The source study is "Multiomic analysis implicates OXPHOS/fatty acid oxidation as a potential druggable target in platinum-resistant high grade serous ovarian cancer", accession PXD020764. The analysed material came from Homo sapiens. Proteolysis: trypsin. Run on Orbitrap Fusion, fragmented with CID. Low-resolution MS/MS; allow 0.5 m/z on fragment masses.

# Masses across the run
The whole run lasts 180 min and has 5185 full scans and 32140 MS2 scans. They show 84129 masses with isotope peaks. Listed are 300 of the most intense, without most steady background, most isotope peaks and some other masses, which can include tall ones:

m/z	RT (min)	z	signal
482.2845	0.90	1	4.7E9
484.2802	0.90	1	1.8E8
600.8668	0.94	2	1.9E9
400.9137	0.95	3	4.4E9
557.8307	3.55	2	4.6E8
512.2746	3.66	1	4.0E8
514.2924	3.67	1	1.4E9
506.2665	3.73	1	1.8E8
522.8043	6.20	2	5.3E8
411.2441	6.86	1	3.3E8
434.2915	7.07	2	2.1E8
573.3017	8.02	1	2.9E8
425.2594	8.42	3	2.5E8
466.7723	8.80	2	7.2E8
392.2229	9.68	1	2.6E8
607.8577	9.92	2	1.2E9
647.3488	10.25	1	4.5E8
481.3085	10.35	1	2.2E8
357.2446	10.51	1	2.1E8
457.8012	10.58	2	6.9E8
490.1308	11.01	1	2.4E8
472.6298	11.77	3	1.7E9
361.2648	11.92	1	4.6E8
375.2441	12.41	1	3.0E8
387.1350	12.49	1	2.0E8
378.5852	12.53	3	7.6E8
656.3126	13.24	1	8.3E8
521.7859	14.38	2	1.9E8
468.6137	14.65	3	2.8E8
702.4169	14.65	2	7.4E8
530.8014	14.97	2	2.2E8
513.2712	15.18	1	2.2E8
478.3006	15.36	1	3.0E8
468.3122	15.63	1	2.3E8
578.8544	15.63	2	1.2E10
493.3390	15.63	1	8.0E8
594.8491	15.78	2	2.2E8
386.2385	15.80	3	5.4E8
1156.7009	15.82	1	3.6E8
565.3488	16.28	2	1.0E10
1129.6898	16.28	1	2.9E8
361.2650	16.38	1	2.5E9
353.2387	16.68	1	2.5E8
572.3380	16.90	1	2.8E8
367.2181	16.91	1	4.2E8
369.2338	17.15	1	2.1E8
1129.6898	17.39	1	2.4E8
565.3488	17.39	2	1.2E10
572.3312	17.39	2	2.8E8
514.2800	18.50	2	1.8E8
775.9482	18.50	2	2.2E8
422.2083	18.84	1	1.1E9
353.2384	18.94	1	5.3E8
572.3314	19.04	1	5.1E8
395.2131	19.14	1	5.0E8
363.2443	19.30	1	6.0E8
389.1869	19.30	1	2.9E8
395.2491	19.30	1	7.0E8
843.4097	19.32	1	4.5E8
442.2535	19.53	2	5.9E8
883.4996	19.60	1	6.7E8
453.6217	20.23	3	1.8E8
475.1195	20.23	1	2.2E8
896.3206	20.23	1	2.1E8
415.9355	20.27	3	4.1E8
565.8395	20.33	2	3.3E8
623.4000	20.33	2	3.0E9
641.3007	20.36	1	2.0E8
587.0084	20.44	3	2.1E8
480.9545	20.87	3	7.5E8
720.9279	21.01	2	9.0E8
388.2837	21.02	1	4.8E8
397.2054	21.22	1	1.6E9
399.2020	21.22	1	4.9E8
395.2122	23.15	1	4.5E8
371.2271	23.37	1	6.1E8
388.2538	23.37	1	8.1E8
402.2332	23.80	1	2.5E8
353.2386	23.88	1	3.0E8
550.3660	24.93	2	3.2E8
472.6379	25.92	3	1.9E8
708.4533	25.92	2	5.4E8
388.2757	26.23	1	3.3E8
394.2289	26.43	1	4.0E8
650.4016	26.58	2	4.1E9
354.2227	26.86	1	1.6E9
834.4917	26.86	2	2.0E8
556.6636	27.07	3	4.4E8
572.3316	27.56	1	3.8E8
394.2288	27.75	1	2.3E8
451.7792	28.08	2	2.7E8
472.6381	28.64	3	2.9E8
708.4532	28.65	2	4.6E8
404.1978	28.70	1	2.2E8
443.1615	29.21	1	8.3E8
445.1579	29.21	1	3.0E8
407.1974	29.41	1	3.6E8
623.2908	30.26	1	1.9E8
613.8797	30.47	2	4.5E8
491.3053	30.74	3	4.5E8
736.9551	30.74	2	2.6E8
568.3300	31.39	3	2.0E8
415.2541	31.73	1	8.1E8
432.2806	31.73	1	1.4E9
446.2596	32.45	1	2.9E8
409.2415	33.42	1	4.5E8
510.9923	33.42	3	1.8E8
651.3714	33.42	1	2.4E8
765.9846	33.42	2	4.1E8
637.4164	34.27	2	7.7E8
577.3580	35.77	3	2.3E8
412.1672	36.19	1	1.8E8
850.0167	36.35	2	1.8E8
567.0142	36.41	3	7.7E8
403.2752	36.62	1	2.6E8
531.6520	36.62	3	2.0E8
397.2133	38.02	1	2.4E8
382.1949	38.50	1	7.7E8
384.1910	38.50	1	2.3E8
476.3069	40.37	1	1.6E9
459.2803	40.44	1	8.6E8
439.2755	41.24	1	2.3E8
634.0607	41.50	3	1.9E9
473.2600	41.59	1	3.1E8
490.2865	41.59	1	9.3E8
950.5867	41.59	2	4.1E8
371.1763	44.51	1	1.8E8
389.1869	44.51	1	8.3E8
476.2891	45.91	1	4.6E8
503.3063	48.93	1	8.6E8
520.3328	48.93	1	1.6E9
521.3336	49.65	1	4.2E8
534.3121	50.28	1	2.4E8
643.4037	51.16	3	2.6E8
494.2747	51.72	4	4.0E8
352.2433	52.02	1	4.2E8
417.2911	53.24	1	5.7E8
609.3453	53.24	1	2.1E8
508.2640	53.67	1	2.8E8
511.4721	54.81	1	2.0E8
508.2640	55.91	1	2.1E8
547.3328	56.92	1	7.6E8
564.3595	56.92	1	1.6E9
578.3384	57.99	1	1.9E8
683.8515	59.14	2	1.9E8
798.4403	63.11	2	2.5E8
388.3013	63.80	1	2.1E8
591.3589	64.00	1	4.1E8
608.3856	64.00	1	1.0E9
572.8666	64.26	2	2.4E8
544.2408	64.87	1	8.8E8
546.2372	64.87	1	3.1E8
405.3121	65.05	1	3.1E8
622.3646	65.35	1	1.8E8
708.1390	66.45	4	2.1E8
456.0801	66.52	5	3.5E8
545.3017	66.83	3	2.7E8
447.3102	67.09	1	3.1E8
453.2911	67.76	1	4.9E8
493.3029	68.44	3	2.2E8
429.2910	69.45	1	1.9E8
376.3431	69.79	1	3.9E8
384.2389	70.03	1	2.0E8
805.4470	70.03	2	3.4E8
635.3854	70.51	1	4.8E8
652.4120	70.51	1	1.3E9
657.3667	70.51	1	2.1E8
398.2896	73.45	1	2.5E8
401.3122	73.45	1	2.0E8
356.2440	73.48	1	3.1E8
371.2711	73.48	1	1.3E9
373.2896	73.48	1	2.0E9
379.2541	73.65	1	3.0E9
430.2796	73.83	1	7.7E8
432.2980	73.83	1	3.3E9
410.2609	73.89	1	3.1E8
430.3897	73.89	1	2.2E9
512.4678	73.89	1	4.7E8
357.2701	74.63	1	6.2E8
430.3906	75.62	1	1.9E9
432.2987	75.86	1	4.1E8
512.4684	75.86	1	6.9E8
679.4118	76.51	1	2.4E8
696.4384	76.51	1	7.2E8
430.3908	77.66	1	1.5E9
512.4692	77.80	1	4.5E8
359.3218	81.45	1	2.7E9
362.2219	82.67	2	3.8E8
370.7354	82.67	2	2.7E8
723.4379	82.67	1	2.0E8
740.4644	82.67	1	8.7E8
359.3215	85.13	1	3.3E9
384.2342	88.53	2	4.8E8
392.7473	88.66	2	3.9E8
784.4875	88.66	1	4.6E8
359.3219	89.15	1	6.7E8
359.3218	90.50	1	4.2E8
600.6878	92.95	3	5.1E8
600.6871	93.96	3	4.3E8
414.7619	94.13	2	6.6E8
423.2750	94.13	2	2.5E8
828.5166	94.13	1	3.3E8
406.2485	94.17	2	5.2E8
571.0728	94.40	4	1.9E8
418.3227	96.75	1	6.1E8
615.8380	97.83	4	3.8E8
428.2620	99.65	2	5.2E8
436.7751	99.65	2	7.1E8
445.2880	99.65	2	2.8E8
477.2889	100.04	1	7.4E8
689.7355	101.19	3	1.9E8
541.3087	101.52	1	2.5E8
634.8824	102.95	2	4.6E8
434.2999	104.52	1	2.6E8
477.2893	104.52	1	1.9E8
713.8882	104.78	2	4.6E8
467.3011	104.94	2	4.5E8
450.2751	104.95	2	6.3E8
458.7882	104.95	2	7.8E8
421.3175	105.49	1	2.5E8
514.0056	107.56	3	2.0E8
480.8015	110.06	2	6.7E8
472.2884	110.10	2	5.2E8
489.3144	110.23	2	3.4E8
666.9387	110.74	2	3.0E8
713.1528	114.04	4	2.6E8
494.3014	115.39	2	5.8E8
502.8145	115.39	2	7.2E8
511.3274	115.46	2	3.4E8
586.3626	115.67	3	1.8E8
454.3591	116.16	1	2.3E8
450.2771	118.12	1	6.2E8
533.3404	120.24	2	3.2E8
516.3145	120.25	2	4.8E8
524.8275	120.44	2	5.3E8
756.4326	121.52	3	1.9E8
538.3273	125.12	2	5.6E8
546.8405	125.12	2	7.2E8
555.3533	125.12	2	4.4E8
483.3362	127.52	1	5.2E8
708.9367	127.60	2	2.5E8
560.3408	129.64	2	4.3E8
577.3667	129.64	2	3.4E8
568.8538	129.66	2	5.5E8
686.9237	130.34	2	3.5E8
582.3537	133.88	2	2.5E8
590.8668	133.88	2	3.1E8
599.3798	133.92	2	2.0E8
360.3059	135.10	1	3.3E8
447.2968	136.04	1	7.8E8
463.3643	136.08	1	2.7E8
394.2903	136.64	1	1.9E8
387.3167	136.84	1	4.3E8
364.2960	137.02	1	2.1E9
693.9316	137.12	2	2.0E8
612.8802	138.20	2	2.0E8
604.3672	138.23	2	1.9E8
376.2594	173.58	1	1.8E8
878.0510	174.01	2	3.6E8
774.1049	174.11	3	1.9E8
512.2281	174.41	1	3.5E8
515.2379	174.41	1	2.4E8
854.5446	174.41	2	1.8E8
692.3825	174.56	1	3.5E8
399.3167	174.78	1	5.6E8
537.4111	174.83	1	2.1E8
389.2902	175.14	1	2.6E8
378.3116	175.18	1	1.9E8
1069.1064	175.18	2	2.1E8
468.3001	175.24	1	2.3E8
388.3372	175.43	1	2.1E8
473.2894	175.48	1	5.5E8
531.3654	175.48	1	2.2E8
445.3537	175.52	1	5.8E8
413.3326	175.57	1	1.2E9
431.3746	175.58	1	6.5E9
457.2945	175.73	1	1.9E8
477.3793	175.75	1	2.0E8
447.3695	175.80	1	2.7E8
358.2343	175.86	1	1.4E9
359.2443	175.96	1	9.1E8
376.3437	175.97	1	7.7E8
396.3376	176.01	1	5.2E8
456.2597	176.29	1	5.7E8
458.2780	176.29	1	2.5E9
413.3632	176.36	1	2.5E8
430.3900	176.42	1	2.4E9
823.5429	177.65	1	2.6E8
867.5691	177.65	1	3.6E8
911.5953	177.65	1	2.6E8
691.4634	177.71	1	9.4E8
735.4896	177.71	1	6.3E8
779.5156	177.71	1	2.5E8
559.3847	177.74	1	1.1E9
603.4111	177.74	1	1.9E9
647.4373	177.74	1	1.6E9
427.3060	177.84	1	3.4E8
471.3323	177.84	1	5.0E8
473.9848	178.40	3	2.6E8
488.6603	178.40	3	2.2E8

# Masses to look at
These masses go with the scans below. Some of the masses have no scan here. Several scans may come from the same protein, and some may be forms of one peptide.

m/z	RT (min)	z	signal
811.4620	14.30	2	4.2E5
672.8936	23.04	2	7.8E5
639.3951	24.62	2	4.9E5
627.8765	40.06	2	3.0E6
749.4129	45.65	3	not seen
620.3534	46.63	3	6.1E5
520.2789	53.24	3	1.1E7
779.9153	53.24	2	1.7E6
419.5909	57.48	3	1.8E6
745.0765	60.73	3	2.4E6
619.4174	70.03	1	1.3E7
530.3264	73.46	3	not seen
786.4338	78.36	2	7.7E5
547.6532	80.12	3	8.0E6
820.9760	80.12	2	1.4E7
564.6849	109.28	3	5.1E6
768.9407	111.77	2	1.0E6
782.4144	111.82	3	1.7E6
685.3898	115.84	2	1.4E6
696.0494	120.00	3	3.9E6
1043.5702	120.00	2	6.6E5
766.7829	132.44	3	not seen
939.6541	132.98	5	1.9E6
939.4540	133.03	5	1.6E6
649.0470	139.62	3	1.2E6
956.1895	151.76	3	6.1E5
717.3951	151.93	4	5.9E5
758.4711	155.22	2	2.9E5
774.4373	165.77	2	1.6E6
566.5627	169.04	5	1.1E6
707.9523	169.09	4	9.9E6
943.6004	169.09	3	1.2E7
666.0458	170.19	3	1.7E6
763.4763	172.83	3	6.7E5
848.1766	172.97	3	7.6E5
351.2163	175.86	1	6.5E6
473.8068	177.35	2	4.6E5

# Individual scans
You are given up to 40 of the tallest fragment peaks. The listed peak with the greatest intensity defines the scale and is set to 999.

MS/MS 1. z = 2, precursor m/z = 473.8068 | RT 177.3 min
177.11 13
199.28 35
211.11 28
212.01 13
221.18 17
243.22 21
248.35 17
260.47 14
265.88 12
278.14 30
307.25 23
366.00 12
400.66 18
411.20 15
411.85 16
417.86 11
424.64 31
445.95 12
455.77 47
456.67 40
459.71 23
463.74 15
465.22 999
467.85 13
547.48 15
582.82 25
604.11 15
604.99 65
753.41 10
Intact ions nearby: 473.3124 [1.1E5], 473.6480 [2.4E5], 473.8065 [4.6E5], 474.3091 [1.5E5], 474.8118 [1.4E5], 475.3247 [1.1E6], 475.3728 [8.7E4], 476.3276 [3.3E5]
Best hit: unidentified

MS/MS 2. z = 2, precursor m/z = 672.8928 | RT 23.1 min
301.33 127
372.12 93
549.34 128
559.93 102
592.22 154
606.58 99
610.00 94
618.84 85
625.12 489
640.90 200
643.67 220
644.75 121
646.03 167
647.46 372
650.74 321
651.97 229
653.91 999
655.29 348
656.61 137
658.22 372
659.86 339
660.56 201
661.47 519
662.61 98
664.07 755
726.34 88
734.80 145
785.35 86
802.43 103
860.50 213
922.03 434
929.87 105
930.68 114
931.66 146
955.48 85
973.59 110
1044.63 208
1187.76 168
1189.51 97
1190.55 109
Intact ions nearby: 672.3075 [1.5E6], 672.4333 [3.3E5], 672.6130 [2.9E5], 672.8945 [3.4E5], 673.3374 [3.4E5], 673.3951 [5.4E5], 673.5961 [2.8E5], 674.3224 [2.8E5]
Best hit: (tmt)-AALTQAK(ac)SQR
Estimated probability: 90%
Alternatives: none found
Interpreted peaks: {"y7": 860.50, "y8": 973.59, "y9": 1044.63, "b1": 301.33, "b6": 785.35, "b2 or y3-H2O": 372.12, "b7 or y8-H2O": 955.48, "p-H2O^2": 664.07}

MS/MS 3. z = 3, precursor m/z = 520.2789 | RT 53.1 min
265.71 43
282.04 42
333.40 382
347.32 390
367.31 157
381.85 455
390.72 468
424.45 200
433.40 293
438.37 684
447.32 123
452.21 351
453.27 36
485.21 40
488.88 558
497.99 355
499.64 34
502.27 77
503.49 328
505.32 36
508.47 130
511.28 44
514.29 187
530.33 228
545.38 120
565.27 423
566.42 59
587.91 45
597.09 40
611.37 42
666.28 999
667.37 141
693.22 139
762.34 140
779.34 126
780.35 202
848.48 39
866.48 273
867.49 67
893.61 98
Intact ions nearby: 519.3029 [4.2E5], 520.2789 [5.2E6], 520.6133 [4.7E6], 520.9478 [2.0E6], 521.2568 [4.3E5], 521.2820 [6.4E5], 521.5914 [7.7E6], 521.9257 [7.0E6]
Best hit: (tmt)-HYYSITINYR
Estimated probability: 99%
Alternatives: none found
Interpreted peaks: {"y3": 452.21, "y4": 565.27, "y5": 666.28, "y5^2": 333.40, "y6": 779.34, "y7": 866.48, "b1": 367.31, "b2": 530.33, "b2^2": 265.71, "b3^2": 347.32, "b4": 780.35, "b5^2": 447.32, "b6^2": 497.99, "b8^2": 611.37, "y7-H2O": 848.48, "y9-H2O^2": 587.91, "b5-H2O^2": 438.37, "b6-H2O^2": 488.88, "b7-H2O^2": 545.38, "a2": 502.27, "y6^2 or b4^2": 390.72, "b3 or b9^2": 693.22, "b4-H2O or y6-NH3": 762.34, "p-H2O^3": 514.29, "y3 13C": 453.27, "y4 13C": 566.42, "y5 13C": 667.37, "y7 13C": 867.49}

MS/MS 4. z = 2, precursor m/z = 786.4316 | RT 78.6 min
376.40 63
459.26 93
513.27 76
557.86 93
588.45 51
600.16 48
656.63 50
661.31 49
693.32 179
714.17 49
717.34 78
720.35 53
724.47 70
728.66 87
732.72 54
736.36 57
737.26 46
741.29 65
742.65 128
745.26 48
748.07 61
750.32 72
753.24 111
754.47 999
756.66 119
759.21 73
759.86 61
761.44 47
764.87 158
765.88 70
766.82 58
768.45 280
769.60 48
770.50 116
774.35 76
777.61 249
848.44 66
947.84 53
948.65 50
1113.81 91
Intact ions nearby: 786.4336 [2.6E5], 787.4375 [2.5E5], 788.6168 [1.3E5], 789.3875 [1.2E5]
Best hit: (tmt)-NDEELNK(ac)LLGR
Estimated probability: 90%
Alternatives: none found
Interpreted peaks: {"y6": 742.65, "y9": 1113.81, "b2": 459.26, "b3": 588.45, "b4": 717.34, "p-H2O^2": 777.61}

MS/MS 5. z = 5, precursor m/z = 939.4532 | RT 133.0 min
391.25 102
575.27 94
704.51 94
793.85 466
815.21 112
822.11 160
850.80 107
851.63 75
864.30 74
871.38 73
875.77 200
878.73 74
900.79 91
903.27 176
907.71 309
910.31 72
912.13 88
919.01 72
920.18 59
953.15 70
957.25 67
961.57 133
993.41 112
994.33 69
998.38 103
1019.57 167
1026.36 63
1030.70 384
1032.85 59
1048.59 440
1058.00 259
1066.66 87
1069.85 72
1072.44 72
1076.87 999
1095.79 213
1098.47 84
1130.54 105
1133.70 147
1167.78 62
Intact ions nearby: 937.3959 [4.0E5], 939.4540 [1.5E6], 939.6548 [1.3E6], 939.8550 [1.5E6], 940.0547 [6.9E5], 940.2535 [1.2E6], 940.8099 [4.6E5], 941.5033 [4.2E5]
Best hit: (tmt)-QTGRPEMVVGWYHSHPGFGC(cam)WLSGVDINTQQSFEALSER picked at isotope +1
Estimated probability: 55%
Alternatives: other (45%)
Interpreted peaks: {"y3": 391.25, "y5": 575.27, "y6": 704.51, "y9": 1066.66, "b15^2": 998.38, "b21^3": 900.79, "b25^3": 1019.57, "y9-H2O": 1048.59}

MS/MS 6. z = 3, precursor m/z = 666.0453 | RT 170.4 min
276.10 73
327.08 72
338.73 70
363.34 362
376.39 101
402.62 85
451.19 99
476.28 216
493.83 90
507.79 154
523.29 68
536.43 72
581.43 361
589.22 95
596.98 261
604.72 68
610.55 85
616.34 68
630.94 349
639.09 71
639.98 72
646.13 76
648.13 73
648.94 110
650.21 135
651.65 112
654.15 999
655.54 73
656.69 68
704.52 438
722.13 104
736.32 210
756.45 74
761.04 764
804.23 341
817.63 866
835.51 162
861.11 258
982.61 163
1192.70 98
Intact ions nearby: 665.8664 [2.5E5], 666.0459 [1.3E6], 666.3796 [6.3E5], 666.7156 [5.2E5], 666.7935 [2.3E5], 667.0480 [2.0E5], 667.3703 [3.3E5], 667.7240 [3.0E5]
Best hit: (tmt)-NFGQQPIFVFLLSTR
Estimated probability: 99%
Alternatives: none found
Interpreted peaks: {"y2": 276.10, "y3": 363.34, "y4": 476.28, "y5": 589.22, "y6": 736.32, "y7": 835.51, "y8": 982.61, "y10": 1192.70, "y10^2": 596.98, "b4^2": 338.73, "b5": 804.23, "b6^2": 451.19, "b7^2": 507.79, "b8^2": 581.43, "b9^2": 630.94, "b10^2": 704.52, "b11^2": 761.04, "b12^2": 817.63, "b13^2": 861.11}

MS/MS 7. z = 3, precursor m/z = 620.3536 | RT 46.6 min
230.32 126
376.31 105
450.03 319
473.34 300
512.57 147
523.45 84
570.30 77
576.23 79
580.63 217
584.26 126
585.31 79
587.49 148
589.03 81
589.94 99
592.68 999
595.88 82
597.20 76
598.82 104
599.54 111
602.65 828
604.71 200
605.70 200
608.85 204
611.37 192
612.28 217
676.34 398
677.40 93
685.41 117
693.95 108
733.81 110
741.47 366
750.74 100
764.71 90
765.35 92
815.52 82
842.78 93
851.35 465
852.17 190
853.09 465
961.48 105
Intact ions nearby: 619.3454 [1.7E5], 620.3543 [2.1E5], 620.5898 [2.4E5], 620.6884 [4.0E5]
Best hit: (tmt)-MEADGVEVK(ac)RPK(tmt)
Estimated probability: 99%
Alternatives: none found
Interpreted peaks: {"y1": 376.31, "y2": 473.34, "y5^2": 450.03, "y8^2": 592.68, "b4": 676.34, "b7": 961.48, "b10^2": 693.95, "y3-H2O": 611.37, "b4 13C": 677.40}

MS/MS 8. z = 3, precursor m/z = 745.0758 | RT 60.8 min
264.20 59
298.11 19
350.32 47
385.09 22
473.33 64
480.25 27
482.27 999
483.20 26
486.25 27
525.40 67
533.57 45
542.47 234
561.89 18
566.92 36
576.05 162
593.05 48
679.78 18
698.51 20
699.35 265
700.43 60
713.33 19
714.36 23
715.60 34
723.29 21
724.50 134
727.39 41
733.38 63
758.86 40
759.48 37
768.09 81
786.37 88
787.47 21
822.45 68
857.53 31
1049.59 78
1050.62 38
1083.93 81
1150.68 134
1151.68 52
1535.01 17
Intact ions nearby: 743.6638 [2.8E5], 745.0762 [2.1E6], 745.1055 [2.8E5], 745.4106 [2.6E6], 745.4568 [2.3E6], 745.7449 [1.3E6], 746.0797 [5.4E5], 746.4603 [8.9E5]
Best hit: (tmt)-TSSAFVGK(ac)TPEASPEPK(tmt)
Estimated probability: 99%
Alternatives: none found
Interpreted peaks: {"y2": 473.33, "y4": 699.35, "y4^2": 350.32, "y5": 786.37, "y6": 857.53, "y8": 1083.93, "y8^2": 542.47, "y9^2": 593.05, "b5": 723.29, "b6": 822.45, "b8": 1049.59, "b8^2": 525.40, "b9": 1150.68, "b9^2": 576.05, "b12^2": 724.50, "b13^2": 768.09, "b9-H2O^2": 566.92, "b12-H2O^2": 715.60, "b13-H2O^2": 758.86, "y4 13C": 700.43, "y5 13C": 787.47, "b8 13C": 1050.62, "b9 13C": 1151.68}

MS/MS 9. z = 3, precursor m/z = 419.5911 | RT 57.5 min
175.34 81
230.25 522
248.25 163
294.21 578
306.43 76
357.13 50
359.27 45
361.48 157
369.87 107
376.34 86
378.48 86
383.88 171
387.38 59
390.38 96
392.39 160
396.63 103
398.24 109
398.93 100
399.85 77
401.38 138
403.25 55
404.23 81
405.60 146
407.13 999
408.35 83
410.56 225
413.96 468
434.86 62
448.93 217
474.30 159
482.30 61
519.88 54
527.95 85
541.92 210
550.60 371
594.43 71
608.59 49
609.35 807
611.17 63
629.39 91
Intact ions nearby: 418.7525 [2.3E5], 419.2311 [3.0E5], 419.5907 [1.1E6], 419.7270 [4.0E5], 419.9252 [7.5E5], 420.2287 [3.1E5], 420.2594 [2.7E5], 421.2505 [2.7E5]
Best hit: (tmt)-RIFHLWR
Estimated probability: 95%
Alternatives: none found
Interpreted peaks: {"y1": 175.34, "y3": 474.30, "y4": 611.17, "y4^2": 306.43, "b4^2": 392.39, "b5^2": 448.93, "b6^2": 541.92, "b2-NH3": 482.30, "b3-NH3": 629.39, "p-H2O^3": 413.96}

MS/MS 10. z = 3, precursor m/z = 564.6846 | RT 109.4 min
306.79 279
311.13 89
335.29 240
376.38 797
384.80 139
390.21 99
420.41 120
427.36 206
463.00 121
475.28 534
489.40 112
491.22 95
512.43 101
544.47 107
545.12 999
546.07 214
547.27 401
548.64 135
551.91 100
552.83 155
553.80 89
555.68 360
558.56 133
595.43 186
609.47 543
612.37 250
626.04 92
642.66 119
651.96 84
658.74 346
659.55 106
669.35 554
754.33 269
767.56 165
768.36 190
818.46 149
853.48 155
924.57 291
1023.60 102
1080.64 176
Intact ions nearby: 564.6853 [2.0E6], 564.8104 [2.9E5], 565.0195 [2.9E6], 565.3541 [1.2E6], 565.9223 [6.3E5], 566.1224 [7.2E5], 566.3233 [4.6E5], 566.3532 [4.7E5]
Best hit: (tmt)-WPRPASPPVVK(tmt)
Estimated probability: 90%
Alternatives: none found
Interpreted peaks: {"y1": 376.38, "y2": 475.28, "y5": 768.36, "y5^2": 384.80, "y8": 1023.60, "y8^2": 512.43, "b3": 669.35, "b3^2": 335.29, "b6": 924.57, "b6^2": 463.00, "b9^2": 609.47, "b10^2": 658.74}

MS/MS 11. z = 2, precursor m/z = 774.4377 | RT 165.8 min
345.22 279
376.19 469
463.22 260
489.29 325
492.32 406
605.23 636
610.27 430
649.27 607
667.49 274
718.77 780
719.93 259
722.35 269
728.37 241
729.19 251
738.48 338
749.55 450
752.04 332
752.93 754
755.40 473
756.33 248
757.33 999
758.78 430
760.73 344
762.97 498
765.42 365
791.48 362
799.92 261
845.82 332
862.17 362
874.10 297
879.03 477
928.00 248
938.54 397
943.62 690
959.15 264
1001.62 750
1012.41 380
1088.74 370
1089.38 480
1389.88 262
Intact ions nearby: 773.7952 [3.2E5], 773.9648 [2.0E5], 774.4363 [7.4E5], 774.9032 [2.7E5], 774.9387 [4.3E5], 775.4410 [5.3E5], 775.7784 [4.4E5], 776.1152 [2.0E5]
Best hit: (tmt)-DFLWFFSK(tmt)
Estimated probability: 99%
Alternatives: none found
Interpreted peaks: {"y1": 376.19, "y2": 463.22, "y3": 610.27, "y4": 757.33, "y5": 943.62, "b1": 345.22, "b2": 492.32, "b3": 605.23, "b4": 791.48, "b5": 938.54, "p-H2O^2": 765.42}

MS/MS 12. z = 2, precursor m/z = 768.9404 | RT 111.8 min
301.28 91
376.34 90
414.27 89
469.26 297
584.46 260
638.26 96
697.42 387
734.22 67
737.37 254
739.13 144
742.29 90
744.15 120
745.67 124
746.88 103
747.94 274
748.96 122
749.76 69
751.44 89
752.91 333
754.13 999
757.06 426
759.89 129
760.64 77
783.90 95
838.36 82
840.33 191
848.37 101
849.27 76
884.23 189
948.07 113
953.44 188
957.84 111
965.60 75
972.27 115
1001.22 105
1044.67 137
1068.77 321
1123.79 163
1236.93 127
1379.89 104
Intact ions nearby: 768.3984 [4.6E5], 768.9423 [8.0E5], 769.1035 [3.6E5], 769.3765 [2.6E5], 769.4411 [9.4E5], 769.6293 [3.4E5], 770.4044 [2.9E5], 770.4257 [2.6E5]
Best hit: (tmt)-AIK(ac)LAANDFFR
Estimated probability: 99%
Alternatives: none found
Interpreted peaks: {"y3": 469.26, "y7": 840.33, "y8": 953.44, "y9": 1123.79, "y10": 1236.93, "b1": 301.28, "b2": 414.27, "b4": 697.42, "b8": 1068.77, "b3 or y4": 584.46, "b5-NH3 or y6-H2O": 751.44, "p-H2O^2": 759.89}

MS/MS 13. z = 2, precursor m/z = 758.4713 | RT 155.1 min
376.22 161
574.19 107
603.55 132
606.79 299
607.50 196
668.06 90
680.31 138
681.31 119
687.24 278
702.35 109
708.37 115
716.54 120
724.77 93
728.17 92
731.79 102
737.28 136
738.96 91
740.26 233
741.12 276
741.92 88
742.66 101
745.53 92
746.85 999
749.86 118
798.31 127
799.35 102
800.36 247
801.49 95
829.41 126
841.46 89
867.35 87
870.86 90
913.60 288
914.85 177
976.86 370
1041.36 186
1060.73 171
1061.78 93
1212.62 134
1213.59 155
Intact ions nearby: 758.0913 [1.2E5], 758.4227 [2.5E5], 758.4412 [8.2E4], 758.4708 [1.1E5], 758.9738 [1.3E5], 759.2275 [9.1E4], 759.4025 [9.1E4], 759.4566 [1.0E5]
Best hit: (tmt)-YFFLLNLK(tmt)
Estimated probability: 99%
Alternatives: none found
Interpreted peaks: {"y1": 376.22, "y3": 603.55, "y4": 716.54, "y5": 829.41, "y6": 976.86, "b3": 687.24, "b4": 800.36, "b5": 913.60, "b4 13C": 801.49}

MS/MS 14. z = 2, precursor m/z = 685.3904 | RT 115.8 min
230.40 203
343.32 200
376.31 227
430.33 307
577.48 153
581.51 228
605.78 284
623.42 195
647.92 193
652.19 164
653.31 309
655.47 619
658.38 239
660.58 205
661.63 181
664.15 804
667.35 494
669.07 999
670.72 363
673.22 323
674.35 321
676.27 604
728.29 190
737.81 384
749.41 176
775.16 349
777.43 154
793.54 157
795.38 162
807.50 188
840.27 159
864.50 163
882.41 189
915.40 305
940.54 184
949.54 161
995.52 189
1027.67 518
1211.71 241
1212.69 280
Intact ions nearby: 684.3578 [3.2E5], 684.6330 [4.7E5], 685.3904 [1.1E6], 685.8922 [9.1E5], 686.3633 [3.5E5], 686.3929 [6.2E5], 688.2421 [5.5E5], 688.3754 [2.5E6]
Best hit: (tmt)-LSFSMSLLSR
Estimated probability: 99%
Alternatives: none found
Interpreted peaks: {"y7": 793.54, "y8": 940.54, "y9": 1027.67, "b1": 343.32, "b2": 430.33, "b3": 577.48, "b4": 664.15, "b5": 795.38, "b6": 882.41, "b7": 995.52, "b5-H2O": 777.43, "b6-H2O": 864.50, "p-H2O^2": 676.27}

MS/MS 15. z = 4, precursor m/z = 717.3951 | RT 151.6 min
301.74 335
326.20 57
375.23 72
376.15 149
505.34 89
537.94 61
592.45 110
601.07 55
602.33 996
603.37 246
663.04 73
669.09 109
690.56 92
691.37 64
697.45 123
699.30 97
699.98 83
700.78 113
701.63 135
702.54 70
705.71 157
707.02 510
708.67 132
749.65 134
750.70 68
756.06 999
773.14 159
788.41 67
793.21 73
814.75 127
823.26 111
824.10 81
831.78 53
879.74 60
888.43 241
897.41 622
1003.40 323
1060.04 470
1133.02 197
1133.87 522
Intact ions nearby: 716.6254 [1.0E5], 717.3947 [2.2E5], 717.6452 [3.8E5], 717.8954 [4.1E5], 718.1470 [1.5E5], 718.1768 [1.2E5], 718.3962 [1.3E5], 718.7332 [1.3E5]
Best hit: (tmt)-VAYVQLAHGQTFTFPDLFPEK(tmt)
Estimated probability: 90%
Alternatives: none found
Interpreted peaks: {"y1": 376.15, "y2": 505.34, "y3": 602.33, "y3^2": 301.74, "y4": 749.65, "y4^2": 375.23, "y7^2": 537.94, "b11^2": 699.30, "b12^2": 773.14, "b14^2": 897.41, "b16^2": 1003.40, "b17^2": 1060.04, "b18^2": 1133.02, "b11-H2O^2": 690.56, "y19^3 or b13^2": 823.26, "b14-NH3^2 or b14-H2O^2": 888.43, "y3 13C": 603.37, "y4 13C": 750.70}

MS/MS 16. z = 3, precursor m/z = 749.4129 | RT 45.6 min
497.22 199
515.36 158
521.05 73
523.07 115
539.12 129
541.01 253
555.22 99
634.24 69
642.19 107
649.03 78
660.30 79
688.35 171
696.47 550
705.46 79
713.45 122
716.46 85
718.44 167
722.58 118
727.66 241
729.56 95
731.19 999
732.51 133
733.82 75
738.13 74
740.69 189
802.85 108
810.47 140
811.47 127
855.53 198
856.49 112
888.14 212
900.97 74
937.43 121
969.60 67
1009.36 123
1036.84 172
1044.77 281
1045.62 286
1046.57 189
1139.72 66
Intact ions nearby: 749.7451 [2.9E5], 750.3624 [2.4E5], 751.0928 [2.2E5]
Best hit: (tmt)-SEK(tmt)PESC(cam)DNVK(ac)VVVR
Estimated probability: 99%
Alternatives: none found
Interpreted peaks: {"y5": 642.19, "y7": 855.53, "y12^2": 722.58, "y13^2": 900.97, "b5^2": 515.36, "b8^2": 696.47, "b10^2": 802.85, "b11^2": 888.14, "b12^2": 937.43, "b14^2": 1036.84, "y7 13C": 856.49}

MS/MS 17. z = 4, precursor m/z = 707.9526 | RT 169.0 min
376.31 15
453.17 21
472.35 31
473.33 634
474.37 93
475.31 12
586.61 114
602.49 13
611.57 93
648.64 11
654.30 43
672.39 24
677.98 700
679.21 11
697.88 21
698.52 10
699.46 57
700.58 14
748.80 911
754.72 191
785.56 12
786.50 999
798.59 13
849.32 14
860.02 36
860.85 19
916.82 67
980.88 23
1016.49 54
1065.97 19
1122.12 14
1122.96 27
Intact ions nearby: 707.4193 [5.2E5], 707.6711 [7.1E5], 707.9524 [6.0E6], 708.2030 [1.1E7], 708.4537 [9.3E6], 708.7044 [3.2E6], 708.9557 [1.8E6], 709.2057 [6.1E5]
Best hit: (tmt)-LLGRVTIAQGGVLPNIQAVLLPK(tmt)
Estimated probability: 99%
Alternatives: none found
Interpreted peaks: {"y2": 473.33, "y3": 586.61, "y4": 699.46, "b12^2": 697.88, "b13^2": 754.72, "b15^2": 860.02, "b16^2": 916.82, "b18^2": 1016.49, "y2 13C": 474.37, "y4 13C": 700.58}

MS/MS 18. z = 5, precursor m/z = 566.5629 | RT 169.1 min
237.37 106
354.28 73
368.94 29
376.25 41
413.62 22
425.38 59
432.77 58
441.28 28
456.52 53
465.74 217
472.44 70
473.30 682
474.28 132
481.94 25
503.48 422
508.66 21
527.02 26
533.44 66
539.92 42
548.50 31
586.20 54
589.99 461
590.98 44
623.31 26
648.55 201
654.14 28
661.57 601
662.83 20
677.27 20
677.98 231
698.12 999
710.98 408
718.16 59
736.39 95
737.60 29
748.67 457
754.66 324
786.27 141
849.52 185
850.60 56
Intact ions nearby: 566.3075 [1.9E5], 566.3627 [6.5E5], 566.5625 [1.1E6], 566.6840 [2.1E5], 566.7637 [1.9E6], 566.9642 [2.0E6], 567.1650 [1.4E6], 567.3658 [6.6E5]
Same neutral mass as scan 17, in a different charge state and at about the same time. Recurring here: that scan's b12^2, b13^2 and y2.
Best hit: (tmt)-LLGRVTIAQGGVLPNIQAVLLPK(tmt)
Estimated probability: 90%
Alternatives: none found
Interpreted peaks: {"y1": 376.25, "y2": 473.30, "y2^2": 237.37, "y10^2": 661.57, "y11^2": 718.16, "b11^2": 648.55, "b12^2": 698.12, "b13^2": 754.66, "y2 13C": 474.28}

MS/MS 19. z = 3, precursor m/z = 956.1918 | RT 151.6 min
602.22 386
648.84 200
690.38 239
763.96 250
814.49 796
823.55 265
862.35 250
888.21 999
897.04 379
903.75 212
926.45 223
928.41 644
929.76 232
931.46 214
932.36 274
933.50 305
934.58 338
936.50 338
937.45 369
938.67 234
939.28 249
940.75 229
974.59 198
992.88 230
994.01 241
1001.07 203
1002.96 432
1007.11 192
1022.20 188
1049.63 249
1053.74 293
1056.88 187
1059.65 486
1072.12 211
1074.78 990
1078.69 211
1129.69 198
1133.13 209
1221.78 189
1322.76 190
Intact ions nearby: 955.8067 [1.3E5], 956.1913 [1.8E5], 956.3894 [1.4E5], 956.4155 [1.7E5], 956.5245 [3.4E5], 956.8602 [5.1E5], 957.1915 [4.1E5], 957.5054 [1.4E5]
The same neutral mass as scan 15, in a different charge state and at about the same time. Shared peaks include that scan's b14^2, b16^2, b17^2, b18^2 and y3.
Best hit: (tmt)-VAYVQLAHGQTFTFPDLFPEK(tmt)
Estimated probability: 90%
Alternatives: none found
Interpreted peaks: {"y3": 602.22, "y5": 862.35, "y7": 1074.78, "y8": 1221.78, "y9": 1322.76, "b7": 974.59, "b10^2": 648.84, "b13^2": 823.55, "b14^2": 897.04, "b16^2": 1002.96, "b17^2": 1059.65, "b18^2": 1133.13, "b11-H2O^2": 690.38, "b12-H2O^2": 763.96, "b13-H2O^2": 814.49, "b15-H2O^2": 936.50, "b16-H2O^2": 994.01}

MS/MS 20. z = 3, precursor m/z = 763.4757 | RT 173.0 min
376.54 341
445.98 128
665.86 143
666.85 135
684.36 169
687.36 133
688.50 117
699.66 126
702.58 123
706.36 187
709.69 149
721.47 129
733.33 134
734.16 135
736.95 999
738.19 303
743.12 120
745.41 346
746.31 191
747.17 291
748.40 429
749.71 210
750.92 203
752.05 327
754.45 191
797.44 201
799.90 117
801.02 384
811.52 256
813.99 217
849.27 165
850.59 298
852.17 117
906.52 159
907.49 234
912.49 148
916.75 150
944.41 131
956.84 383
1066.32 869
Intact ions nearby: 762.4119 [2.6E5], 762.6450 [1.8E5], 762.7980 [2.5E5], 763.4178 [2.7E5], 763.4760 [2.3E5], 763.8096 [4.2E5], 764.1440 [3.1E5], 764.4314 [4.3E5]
Best hit: (tmt)-NLNLIFIVLETGRVTK(tmt)
Estimated probability: 90%
Alternatives: none found
Interpreted peaks: {"y1": 376.54, "y6^2": 445.98, "y14^2": 916.75, "b4": 684.36, "b5": 797.44, "b6": 944.41, "b14^2": 906.52, "b15^2": 956.84}

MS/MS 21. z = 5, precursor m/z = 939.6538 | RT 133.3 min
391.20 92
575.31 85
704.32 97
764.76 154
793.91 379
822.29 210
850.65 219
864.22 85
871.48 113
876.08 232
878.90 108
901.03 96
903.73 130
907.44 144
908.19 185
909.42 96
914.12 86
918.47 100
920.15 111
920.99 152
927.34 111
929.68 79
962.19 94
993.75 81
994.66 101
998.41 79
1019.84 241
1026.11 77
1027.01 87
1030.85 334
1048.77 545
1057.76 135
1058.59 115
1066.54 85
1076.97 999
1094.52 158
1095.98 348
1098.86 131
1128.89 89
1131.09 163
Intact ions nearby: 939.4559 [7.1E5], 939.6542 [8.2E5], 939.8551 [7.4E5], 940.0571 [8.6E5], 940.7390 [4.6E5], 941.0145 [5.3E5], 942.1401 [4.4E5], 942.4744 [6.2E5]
Best hit: (tmt)-QTGRPEMVVGWYHSHPGFGC(cam)WLSGVDINTQQSFEALSER picked at isotope +2
Estimated probability: 55%
Alternatives: other (45%)
Interpreted peaks: {"y3": 391.20, "y5": 575.31, "y6": 704.32, "y9": 1066.54, "b14^2": 929.68, "b15^2": 998.41, "b26^3": 1057.76}

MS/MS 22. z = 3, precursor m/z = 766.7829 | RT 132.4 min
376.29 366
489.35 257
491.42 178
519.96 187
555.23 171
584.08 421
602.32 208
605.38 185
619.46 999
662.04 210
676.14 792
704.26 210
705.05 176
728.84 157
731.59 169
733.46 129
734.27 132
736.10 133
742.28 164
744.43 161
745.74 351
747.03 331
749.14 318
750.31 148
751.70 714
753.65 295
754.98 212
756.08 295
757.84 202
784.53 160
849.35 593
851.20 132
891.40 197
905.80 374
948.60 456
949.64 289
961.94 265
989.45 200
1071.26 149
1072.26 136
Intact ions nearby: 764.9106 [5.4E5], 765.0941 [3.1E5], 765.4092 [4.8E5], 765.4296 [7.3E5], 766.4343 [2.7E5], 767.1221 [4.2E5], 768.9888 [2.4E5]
Best hit: none found

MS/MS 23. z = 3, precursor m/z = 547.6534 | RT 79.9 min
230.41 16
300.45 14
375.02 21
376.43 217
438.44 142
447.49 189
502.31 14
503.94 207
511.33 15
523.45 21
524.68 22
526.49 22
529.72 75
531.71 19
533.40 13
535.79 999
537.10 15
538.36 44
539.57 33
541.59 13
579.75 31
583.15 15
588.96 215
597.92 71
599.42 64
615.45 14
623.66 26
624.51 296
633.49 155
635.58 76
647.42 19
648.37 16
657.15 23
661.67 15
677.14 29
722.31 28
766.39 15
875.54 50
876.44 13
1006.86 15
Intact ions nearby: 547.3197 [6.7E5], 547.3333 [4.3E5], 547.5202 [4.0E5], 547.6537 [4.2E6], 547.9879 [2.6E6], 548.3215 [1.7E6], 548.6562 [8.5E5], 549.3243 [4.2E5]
Best hit: (tmt)-AFSIGK(ac)MSTAK(tmt)
Estimated probability: 99%
Alternatives: none found
Interpreted peaks: {"y1": 376.43, "y2": 447.49, "y4": 635.58, "b6": 875.54, "b6^2": 438.44, "b7^2": 503.94, "b10^2": 633.49, "y5-H2O^2": 375.02, "b8-H2O^2": 538.36, "b10-H2O^2": 624.51, "b6 13C": 876.44}

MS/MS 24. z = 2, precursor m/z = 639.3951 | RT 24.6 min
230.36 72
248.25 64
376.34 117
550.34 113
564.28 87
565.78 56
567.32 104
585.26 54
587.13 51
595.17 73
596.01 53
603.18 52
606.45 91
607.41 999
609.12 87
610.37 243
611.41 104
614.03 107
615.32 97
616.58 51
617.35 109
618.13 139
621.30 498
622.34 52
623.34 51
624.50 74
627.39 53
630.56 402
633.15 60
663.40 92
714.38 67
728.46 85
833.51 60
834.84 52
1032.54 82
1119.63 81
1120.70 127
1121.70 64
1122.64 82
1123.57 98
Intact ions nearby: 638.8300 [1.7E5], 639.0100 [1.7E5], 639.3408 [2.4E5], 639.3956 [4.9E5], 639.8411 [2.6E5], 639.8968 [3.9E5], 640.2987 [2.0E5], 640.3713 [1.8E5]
Best hit: (tmt)-NTK(ac)LSSK(tmt)
Estimated probability: 99%
Alternatives: none found
Interpreted peaks: {"y1": 376.34, "y3": 550.34, "y4": 663.40, "y5": 833.51, "b3": 615.32, "b4": 728.46, "p-H2O^2": 630.56}

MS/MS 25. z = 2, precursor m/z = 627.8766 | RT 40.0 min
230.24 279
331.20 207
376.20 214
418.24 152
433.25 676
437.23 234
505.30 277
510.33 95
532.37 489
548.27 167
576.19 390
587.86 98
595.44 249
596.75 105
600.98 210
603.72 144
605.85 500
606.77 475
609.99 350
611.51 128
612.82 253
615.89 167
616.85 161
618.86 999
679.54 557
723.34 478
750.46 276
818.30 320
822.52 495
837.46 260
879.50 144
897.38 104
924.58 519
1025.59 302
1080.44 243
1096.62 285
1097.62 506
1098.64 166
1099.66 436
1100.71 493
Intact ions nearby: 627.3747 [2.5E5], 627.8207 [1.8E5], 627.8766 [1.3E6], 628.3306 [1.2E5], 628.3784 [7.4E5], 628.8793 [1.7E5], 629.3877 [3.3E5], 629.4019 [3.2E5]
Best hit: (tmt)-TSSAFVGK(tmt)
Estimated probability: 99%
Alternatives: none found
Interpreted peaks: {"y1": 376.20, "y2": 433.25, "y3": 532.37, "y4": 679.54, "y5": 750.46, "y6": 837.46, "y7": 924.58, "b1": 331.20, "b2": 418.24, "b3": 505.30, "b4": 576.19, "b5": 723.34, "b6": 822.52, "b7": 879.50, "p-H2O^2": 618.86}

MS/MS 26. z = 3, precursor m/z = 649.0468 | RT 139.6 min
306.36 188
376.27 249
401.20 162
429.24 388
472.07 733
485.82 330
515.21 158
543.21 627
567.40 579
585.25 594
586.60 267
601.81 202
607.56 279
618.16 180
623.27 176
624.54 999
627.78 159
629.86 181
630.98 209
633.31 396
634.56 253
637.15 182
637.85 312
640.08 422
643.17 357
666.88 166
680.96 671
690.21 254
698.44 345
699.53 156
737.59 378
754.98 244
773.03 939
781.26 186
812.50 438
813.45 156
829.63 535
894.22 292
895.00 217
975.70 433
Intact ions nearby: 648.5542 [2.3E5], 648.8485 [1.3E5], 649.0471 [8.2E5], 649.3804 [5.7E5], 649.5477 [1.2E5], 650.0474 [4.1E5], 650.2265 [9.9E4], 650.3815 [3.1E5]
Best hit: (tmt)-REPMNIYNLIAIIR
Estimated probability: 99%
Alternatives: none found
Interpreted peaks: {"y3": 401.20, "y4": 472.07, "y5": 585.25, "y6": 698.44, "y7": 812.50, "y8": 975.70, "y10^2": 601.81, "b2": 515.21, "b5^2": 429.24, "b6^2": 485.82, "b8^2": 624.54, "b9^2": 680.96, "b10^2": 737.59, "b11^2": 773.03, "b12^2": 829.63, "b7^2 or y5-H2O": 567.40, "p-H2O^3": 643.17, "y6 13C": 699.53, "y7 13C": 813.45}

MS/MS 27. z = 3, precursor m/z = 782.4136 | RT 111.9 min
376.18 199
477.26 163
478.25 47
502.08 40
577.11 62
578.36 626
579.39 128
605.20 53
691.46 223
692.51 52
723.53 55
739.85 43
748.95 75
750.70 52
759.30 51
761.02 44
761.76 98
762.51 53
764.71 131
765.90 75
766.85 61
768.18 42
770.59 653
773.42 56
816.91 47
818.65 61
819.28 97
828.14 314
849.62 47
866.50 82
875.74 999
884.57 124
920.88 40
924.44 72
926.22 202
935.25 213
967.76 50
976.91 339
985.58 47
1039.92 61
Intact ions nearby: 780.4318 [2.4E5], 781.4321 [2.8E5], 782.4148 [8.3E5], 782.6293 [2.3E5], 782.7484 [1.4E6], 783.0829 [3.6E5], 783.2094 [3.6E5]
Best hit: (tmt)-EAFSLFDK(ac)DGDGTITTK(tmt)
Estimated probability: 99%
Alternatives: none found
Interpreted peaks: {"y1": 376.18, "y2": 477.26, "y3": 578.36, "b6": 924.44, "b8^2": 605.20, "b11^2": 748.95, "b13^2": 828.14, "b14^2": 884.57, "b15^2": 935.25, "b5-H2O": 759.30, "b11-H2O^2": 739.85, "y4 or b10^2": 691.46, "b13-NH3^2 or b13-H2O^2": 819.28, "b15-H2O^2 or b15-NH3^2": 926.22, "b16-H2O^2 or b16-NH3^2": 976.91, "y2 13C": 478.25, "y3 13C": 579.39}

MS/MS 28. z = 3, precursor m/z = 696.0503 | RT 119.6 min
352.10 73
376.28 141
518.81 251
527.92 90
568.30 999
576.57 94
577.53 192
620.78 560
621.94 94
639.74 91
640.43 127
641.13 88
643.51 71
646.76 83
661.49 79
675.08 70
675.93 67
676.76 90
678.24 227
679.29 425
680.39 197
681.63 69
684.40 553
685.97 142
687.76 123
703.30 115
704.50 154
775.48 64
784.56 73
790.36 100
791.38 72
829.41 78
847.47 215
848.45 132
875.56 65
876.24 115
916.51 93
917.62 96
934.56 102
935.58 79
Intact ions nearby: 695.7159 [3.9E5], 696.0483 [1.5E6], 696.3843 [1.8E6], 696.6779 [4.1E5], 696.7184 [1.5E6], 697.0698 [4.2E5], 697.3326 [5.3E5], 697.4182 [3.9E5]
Best hit: (tmt)-TLMMFVTVSGSPTEK(tmt)
Estimated probability: 90%
Alternatives: none found
Interpreted peaks: {"y1": 376.28, "y4": 703.30, "y5": 790.36, "y6": 847.47, "y9^2": 568.30, "b9^2": 620.78, "y6-H2O": 829.41, "y7 or b6-H2O": 934.56, "y6 13C": 848.45}

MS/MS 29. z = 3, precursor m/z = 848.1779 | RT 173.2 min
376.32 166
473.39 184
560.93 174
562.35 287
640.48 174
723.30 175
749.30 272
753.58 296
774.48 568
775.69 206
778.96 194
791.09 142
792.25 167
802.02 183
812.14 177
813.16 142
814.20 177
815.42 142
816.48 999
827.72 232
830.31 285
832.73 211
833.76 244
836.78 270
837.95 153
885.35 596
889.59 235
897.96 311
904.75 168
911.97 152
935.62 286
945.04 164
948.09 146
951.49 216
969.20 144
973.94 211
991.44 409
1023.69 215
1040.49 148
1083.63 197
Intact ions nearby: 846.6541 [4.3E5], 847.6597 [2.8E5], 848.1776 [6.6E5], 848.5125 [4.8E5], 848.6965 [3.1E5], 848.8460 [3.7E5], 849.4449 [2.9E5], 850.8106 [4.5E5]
Best hit: (tmt)-ALLIIVGNPLLLGHDPDWK(tmt)
Estimated probability: 90%
Alternatives: none found
Interpreted peaks: {"y1": 376.32, "y2": 562.35, "y4": 774.48, "y5": 889.59, "y7": 1083.63, "b4": 640.48, "b5": 753.58, "b8": 1023.69, "b9^2": 560.93, "b14^2": 827.72, "b15^2": 885.35, "b17^2": 991.44}

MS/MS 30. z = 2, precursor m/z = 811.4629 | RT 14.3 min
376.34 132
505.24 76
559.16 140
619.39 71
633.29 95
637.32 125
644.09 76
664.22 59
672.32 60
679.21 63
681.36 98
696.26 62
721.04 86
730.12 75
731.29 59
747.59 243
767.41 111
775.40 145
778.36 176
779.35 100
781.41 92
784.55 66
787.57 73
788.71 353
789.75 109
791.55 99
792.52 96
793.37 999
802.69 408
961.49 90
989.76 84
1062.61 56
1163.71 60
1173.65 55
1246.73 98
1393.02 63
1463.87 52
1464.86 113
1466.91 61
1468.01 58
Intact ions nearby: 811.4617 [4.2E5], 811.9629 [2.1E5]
Best hit: (tmt)-TQTTSAK(ac)QEK(tmt)
Estimated probability: 99%
Alternatives: none found
Interpreted peaks: {"y1": 376.34, "y2": 505.24, "y3": 633.29, "y6": 961.49, "y7": 1062.61, "y8": 1163.71, "b7": 989.76, "b9": 1246.73, "y9-H2O^2": 637.32, "p-H2O^2": 802.69}

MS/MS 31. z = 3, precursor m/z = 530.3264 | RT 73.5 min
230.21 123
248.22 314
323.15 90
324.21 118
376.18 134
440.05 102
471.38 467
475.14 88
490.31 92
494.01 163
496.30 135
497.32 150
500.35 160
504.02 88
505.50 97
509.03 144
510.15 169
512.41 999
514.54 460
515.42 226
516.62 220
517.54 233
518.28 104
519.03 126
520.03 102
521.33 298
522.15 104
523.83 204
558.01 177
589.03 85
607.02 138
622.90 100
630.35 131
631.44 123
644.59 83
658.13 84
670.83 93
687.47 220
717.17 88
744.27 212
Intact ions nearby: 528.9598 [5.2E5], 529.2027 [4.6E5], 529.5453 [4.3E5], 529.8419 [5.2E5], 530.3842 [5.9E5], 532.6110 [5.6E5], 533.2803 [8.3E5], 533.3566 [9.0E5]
Best hit: unassigned

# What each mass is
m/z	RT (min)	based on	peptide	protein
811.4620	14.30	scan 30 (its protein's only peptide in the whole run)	(tmt)-TQTTSAK(ac)QEK(tmt)	EXOSC9 (rests on one peptide)
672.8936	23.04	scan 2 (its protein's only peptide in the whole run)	(tmt)-AALTQAK(ac)SQR	RBM17 (rests on one peptide)
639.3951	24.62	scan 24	(tmt)-NTK(ac)LSSK(tmt)	UBE2E3
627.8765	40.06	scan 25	(tmt)-TSSAFVGK(tmt)	PSMD1
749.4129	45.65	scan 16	(tmt)-SEK(tmt)PESC(cam)DNVK(ac)VVVR	KIF3A
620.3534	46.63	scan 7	(tmt)-MEADGVEVK(ac)RPK(tmt)	IK
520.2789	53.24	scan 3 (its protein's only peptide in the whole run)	(tmt)-HYYSITINYR	PSMD14 (rests on one peptide)
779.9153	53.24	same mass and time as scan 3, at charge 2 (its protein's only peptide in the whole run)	(tmt)-HYYSITINYR	PSMD14 (rests on one peptide)
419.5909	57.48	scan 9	(tmt)-RIFHLWR	MYO1B
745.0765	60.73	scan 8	(tmt)-TSSAFVGK(ac)TPEASPEPK(tmt)	PSMD1
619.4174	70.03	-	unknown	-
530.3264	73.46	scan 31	unknown	-
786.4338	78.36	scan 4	(tmt)-NDEELNK(ac)LLGR	H2AC4 (or a close relative)
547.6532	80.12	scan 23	(tmt)-AFSIGK(ac)MSTAK(tmt)	U2SURP
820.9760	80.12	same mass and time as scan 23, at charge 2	(tmt)-AFSIGK(ac)MSTAK(tmt)	U2SURP
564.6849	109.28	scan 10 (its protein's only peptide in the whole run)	(tmt)-WPRPASPPVVK(tmt)	SGPP1 (rests on one peptide)
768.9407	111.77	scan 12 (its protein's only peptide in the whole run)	(tmt)-AIK(ac)LAANDFFR	SLC25A22 (or a close relative) (rests on one peptide)
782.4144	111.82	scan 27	(tmt)-EAFSLFDK(ac)DGDGTITTK(tmt)	CALM1
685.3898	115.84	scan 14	(tmt)-LSFSMSLLSR	MOV10
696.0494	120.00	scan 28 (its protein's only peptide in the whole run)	(tmt)-TLMMFVTVSGSPTEK(tmt)	MESD (rests on one peptide)
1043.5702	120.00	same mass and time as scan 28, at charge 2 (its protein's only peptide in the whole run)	(tmt)-TLMMFVTVSGSPTEK(tmt)	MESD (rests on one peptide)
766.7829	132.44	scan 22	unknown	-
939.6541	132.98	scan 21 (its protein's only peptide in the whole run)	(tmt)-QTGRPEMVVGWYHSHPGFGC(cam)WLSGVDINTQQSFEALSER picked at isotope +2 (uncertain)	PSMD14, if the peptide is right (rests on one peptide)
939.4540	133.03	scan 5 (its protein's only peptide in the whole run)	(tmt)-QTGRPEMVVGWYHSHPGFGC(cam)WLSGVDINTQQSFEALSER picked at isotope +1 (uncertain)	PSMD14, if the peptide is right (rests on one peptide)
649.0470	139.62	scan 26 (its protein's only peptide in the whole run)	(tmt)-REPMNIYNLIAIIR	BICD2 (rests on one peptide)
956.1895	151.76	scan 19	(tmt)-VAYVQLAHGQTFTFPDLFPEK(tmt)	MRPL23
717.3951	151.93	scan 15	(tmt)-VAYVQLAHGQTFTFPDLFPEK(tmt)	MRPL23
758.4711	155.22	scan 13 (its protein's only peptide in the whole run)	(tmt)-YFFLLNLK(tmt)	HPS5 (rests on one peptide)
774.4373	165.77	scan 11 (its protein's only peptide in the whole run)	(tmt)-DFLWFFSK(tmt)	SOAT1 (rests on one peptide)
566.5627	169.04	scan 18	(tmt)-LLGRVTIAQGGVLPNIQAVLLPK(tmt)	H2AC4 (or a close relative)
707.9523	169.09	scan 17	(tmt)-LLGRVTIAQGGVLPNIQAVLLPK(tmt)	H2AC4 (or a close relative)
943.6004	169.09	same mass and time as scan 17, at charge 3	(tmt)-LLGRVTIAQGGVLPNIQAVLLPK(tmt)	H2AC4 (or a close relative)
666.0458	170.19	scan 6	(tmt)-NFGQQPIFVFLLSTR	CHD1L
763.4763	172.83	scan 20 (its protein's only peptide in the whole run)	(tmt)-NLNLIFIVLETGRVTK(tmt)	NABP2 (rests on one peptide)
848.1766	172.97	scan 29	(tmt)-ALLIIVGNPLLLGHDPDWK(tmt)	MOV10
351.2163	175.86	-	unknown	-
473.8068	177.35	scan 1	unknown	-

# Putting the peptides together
- Scans 4, 17 and 18: 2 peptides of Histone H2A type 1-B/E (H2AC4, P04908). These scans cover residues 90-119 of its 130 residues. Each could also come from a close relative.
- Scans 8 and 25: 2 peptides of 26S proteasome non-ATPase regulatory subunit 1 (PSMD1, Q99460). These scans cover residues 303-319 of its 953 residues.
- Scans 14 and 29: 2 peptides of Helicase MOV-10 (MOV10, Q9HCE1). These scans cover residues 427-436 and 914-932 of its 1003 residues.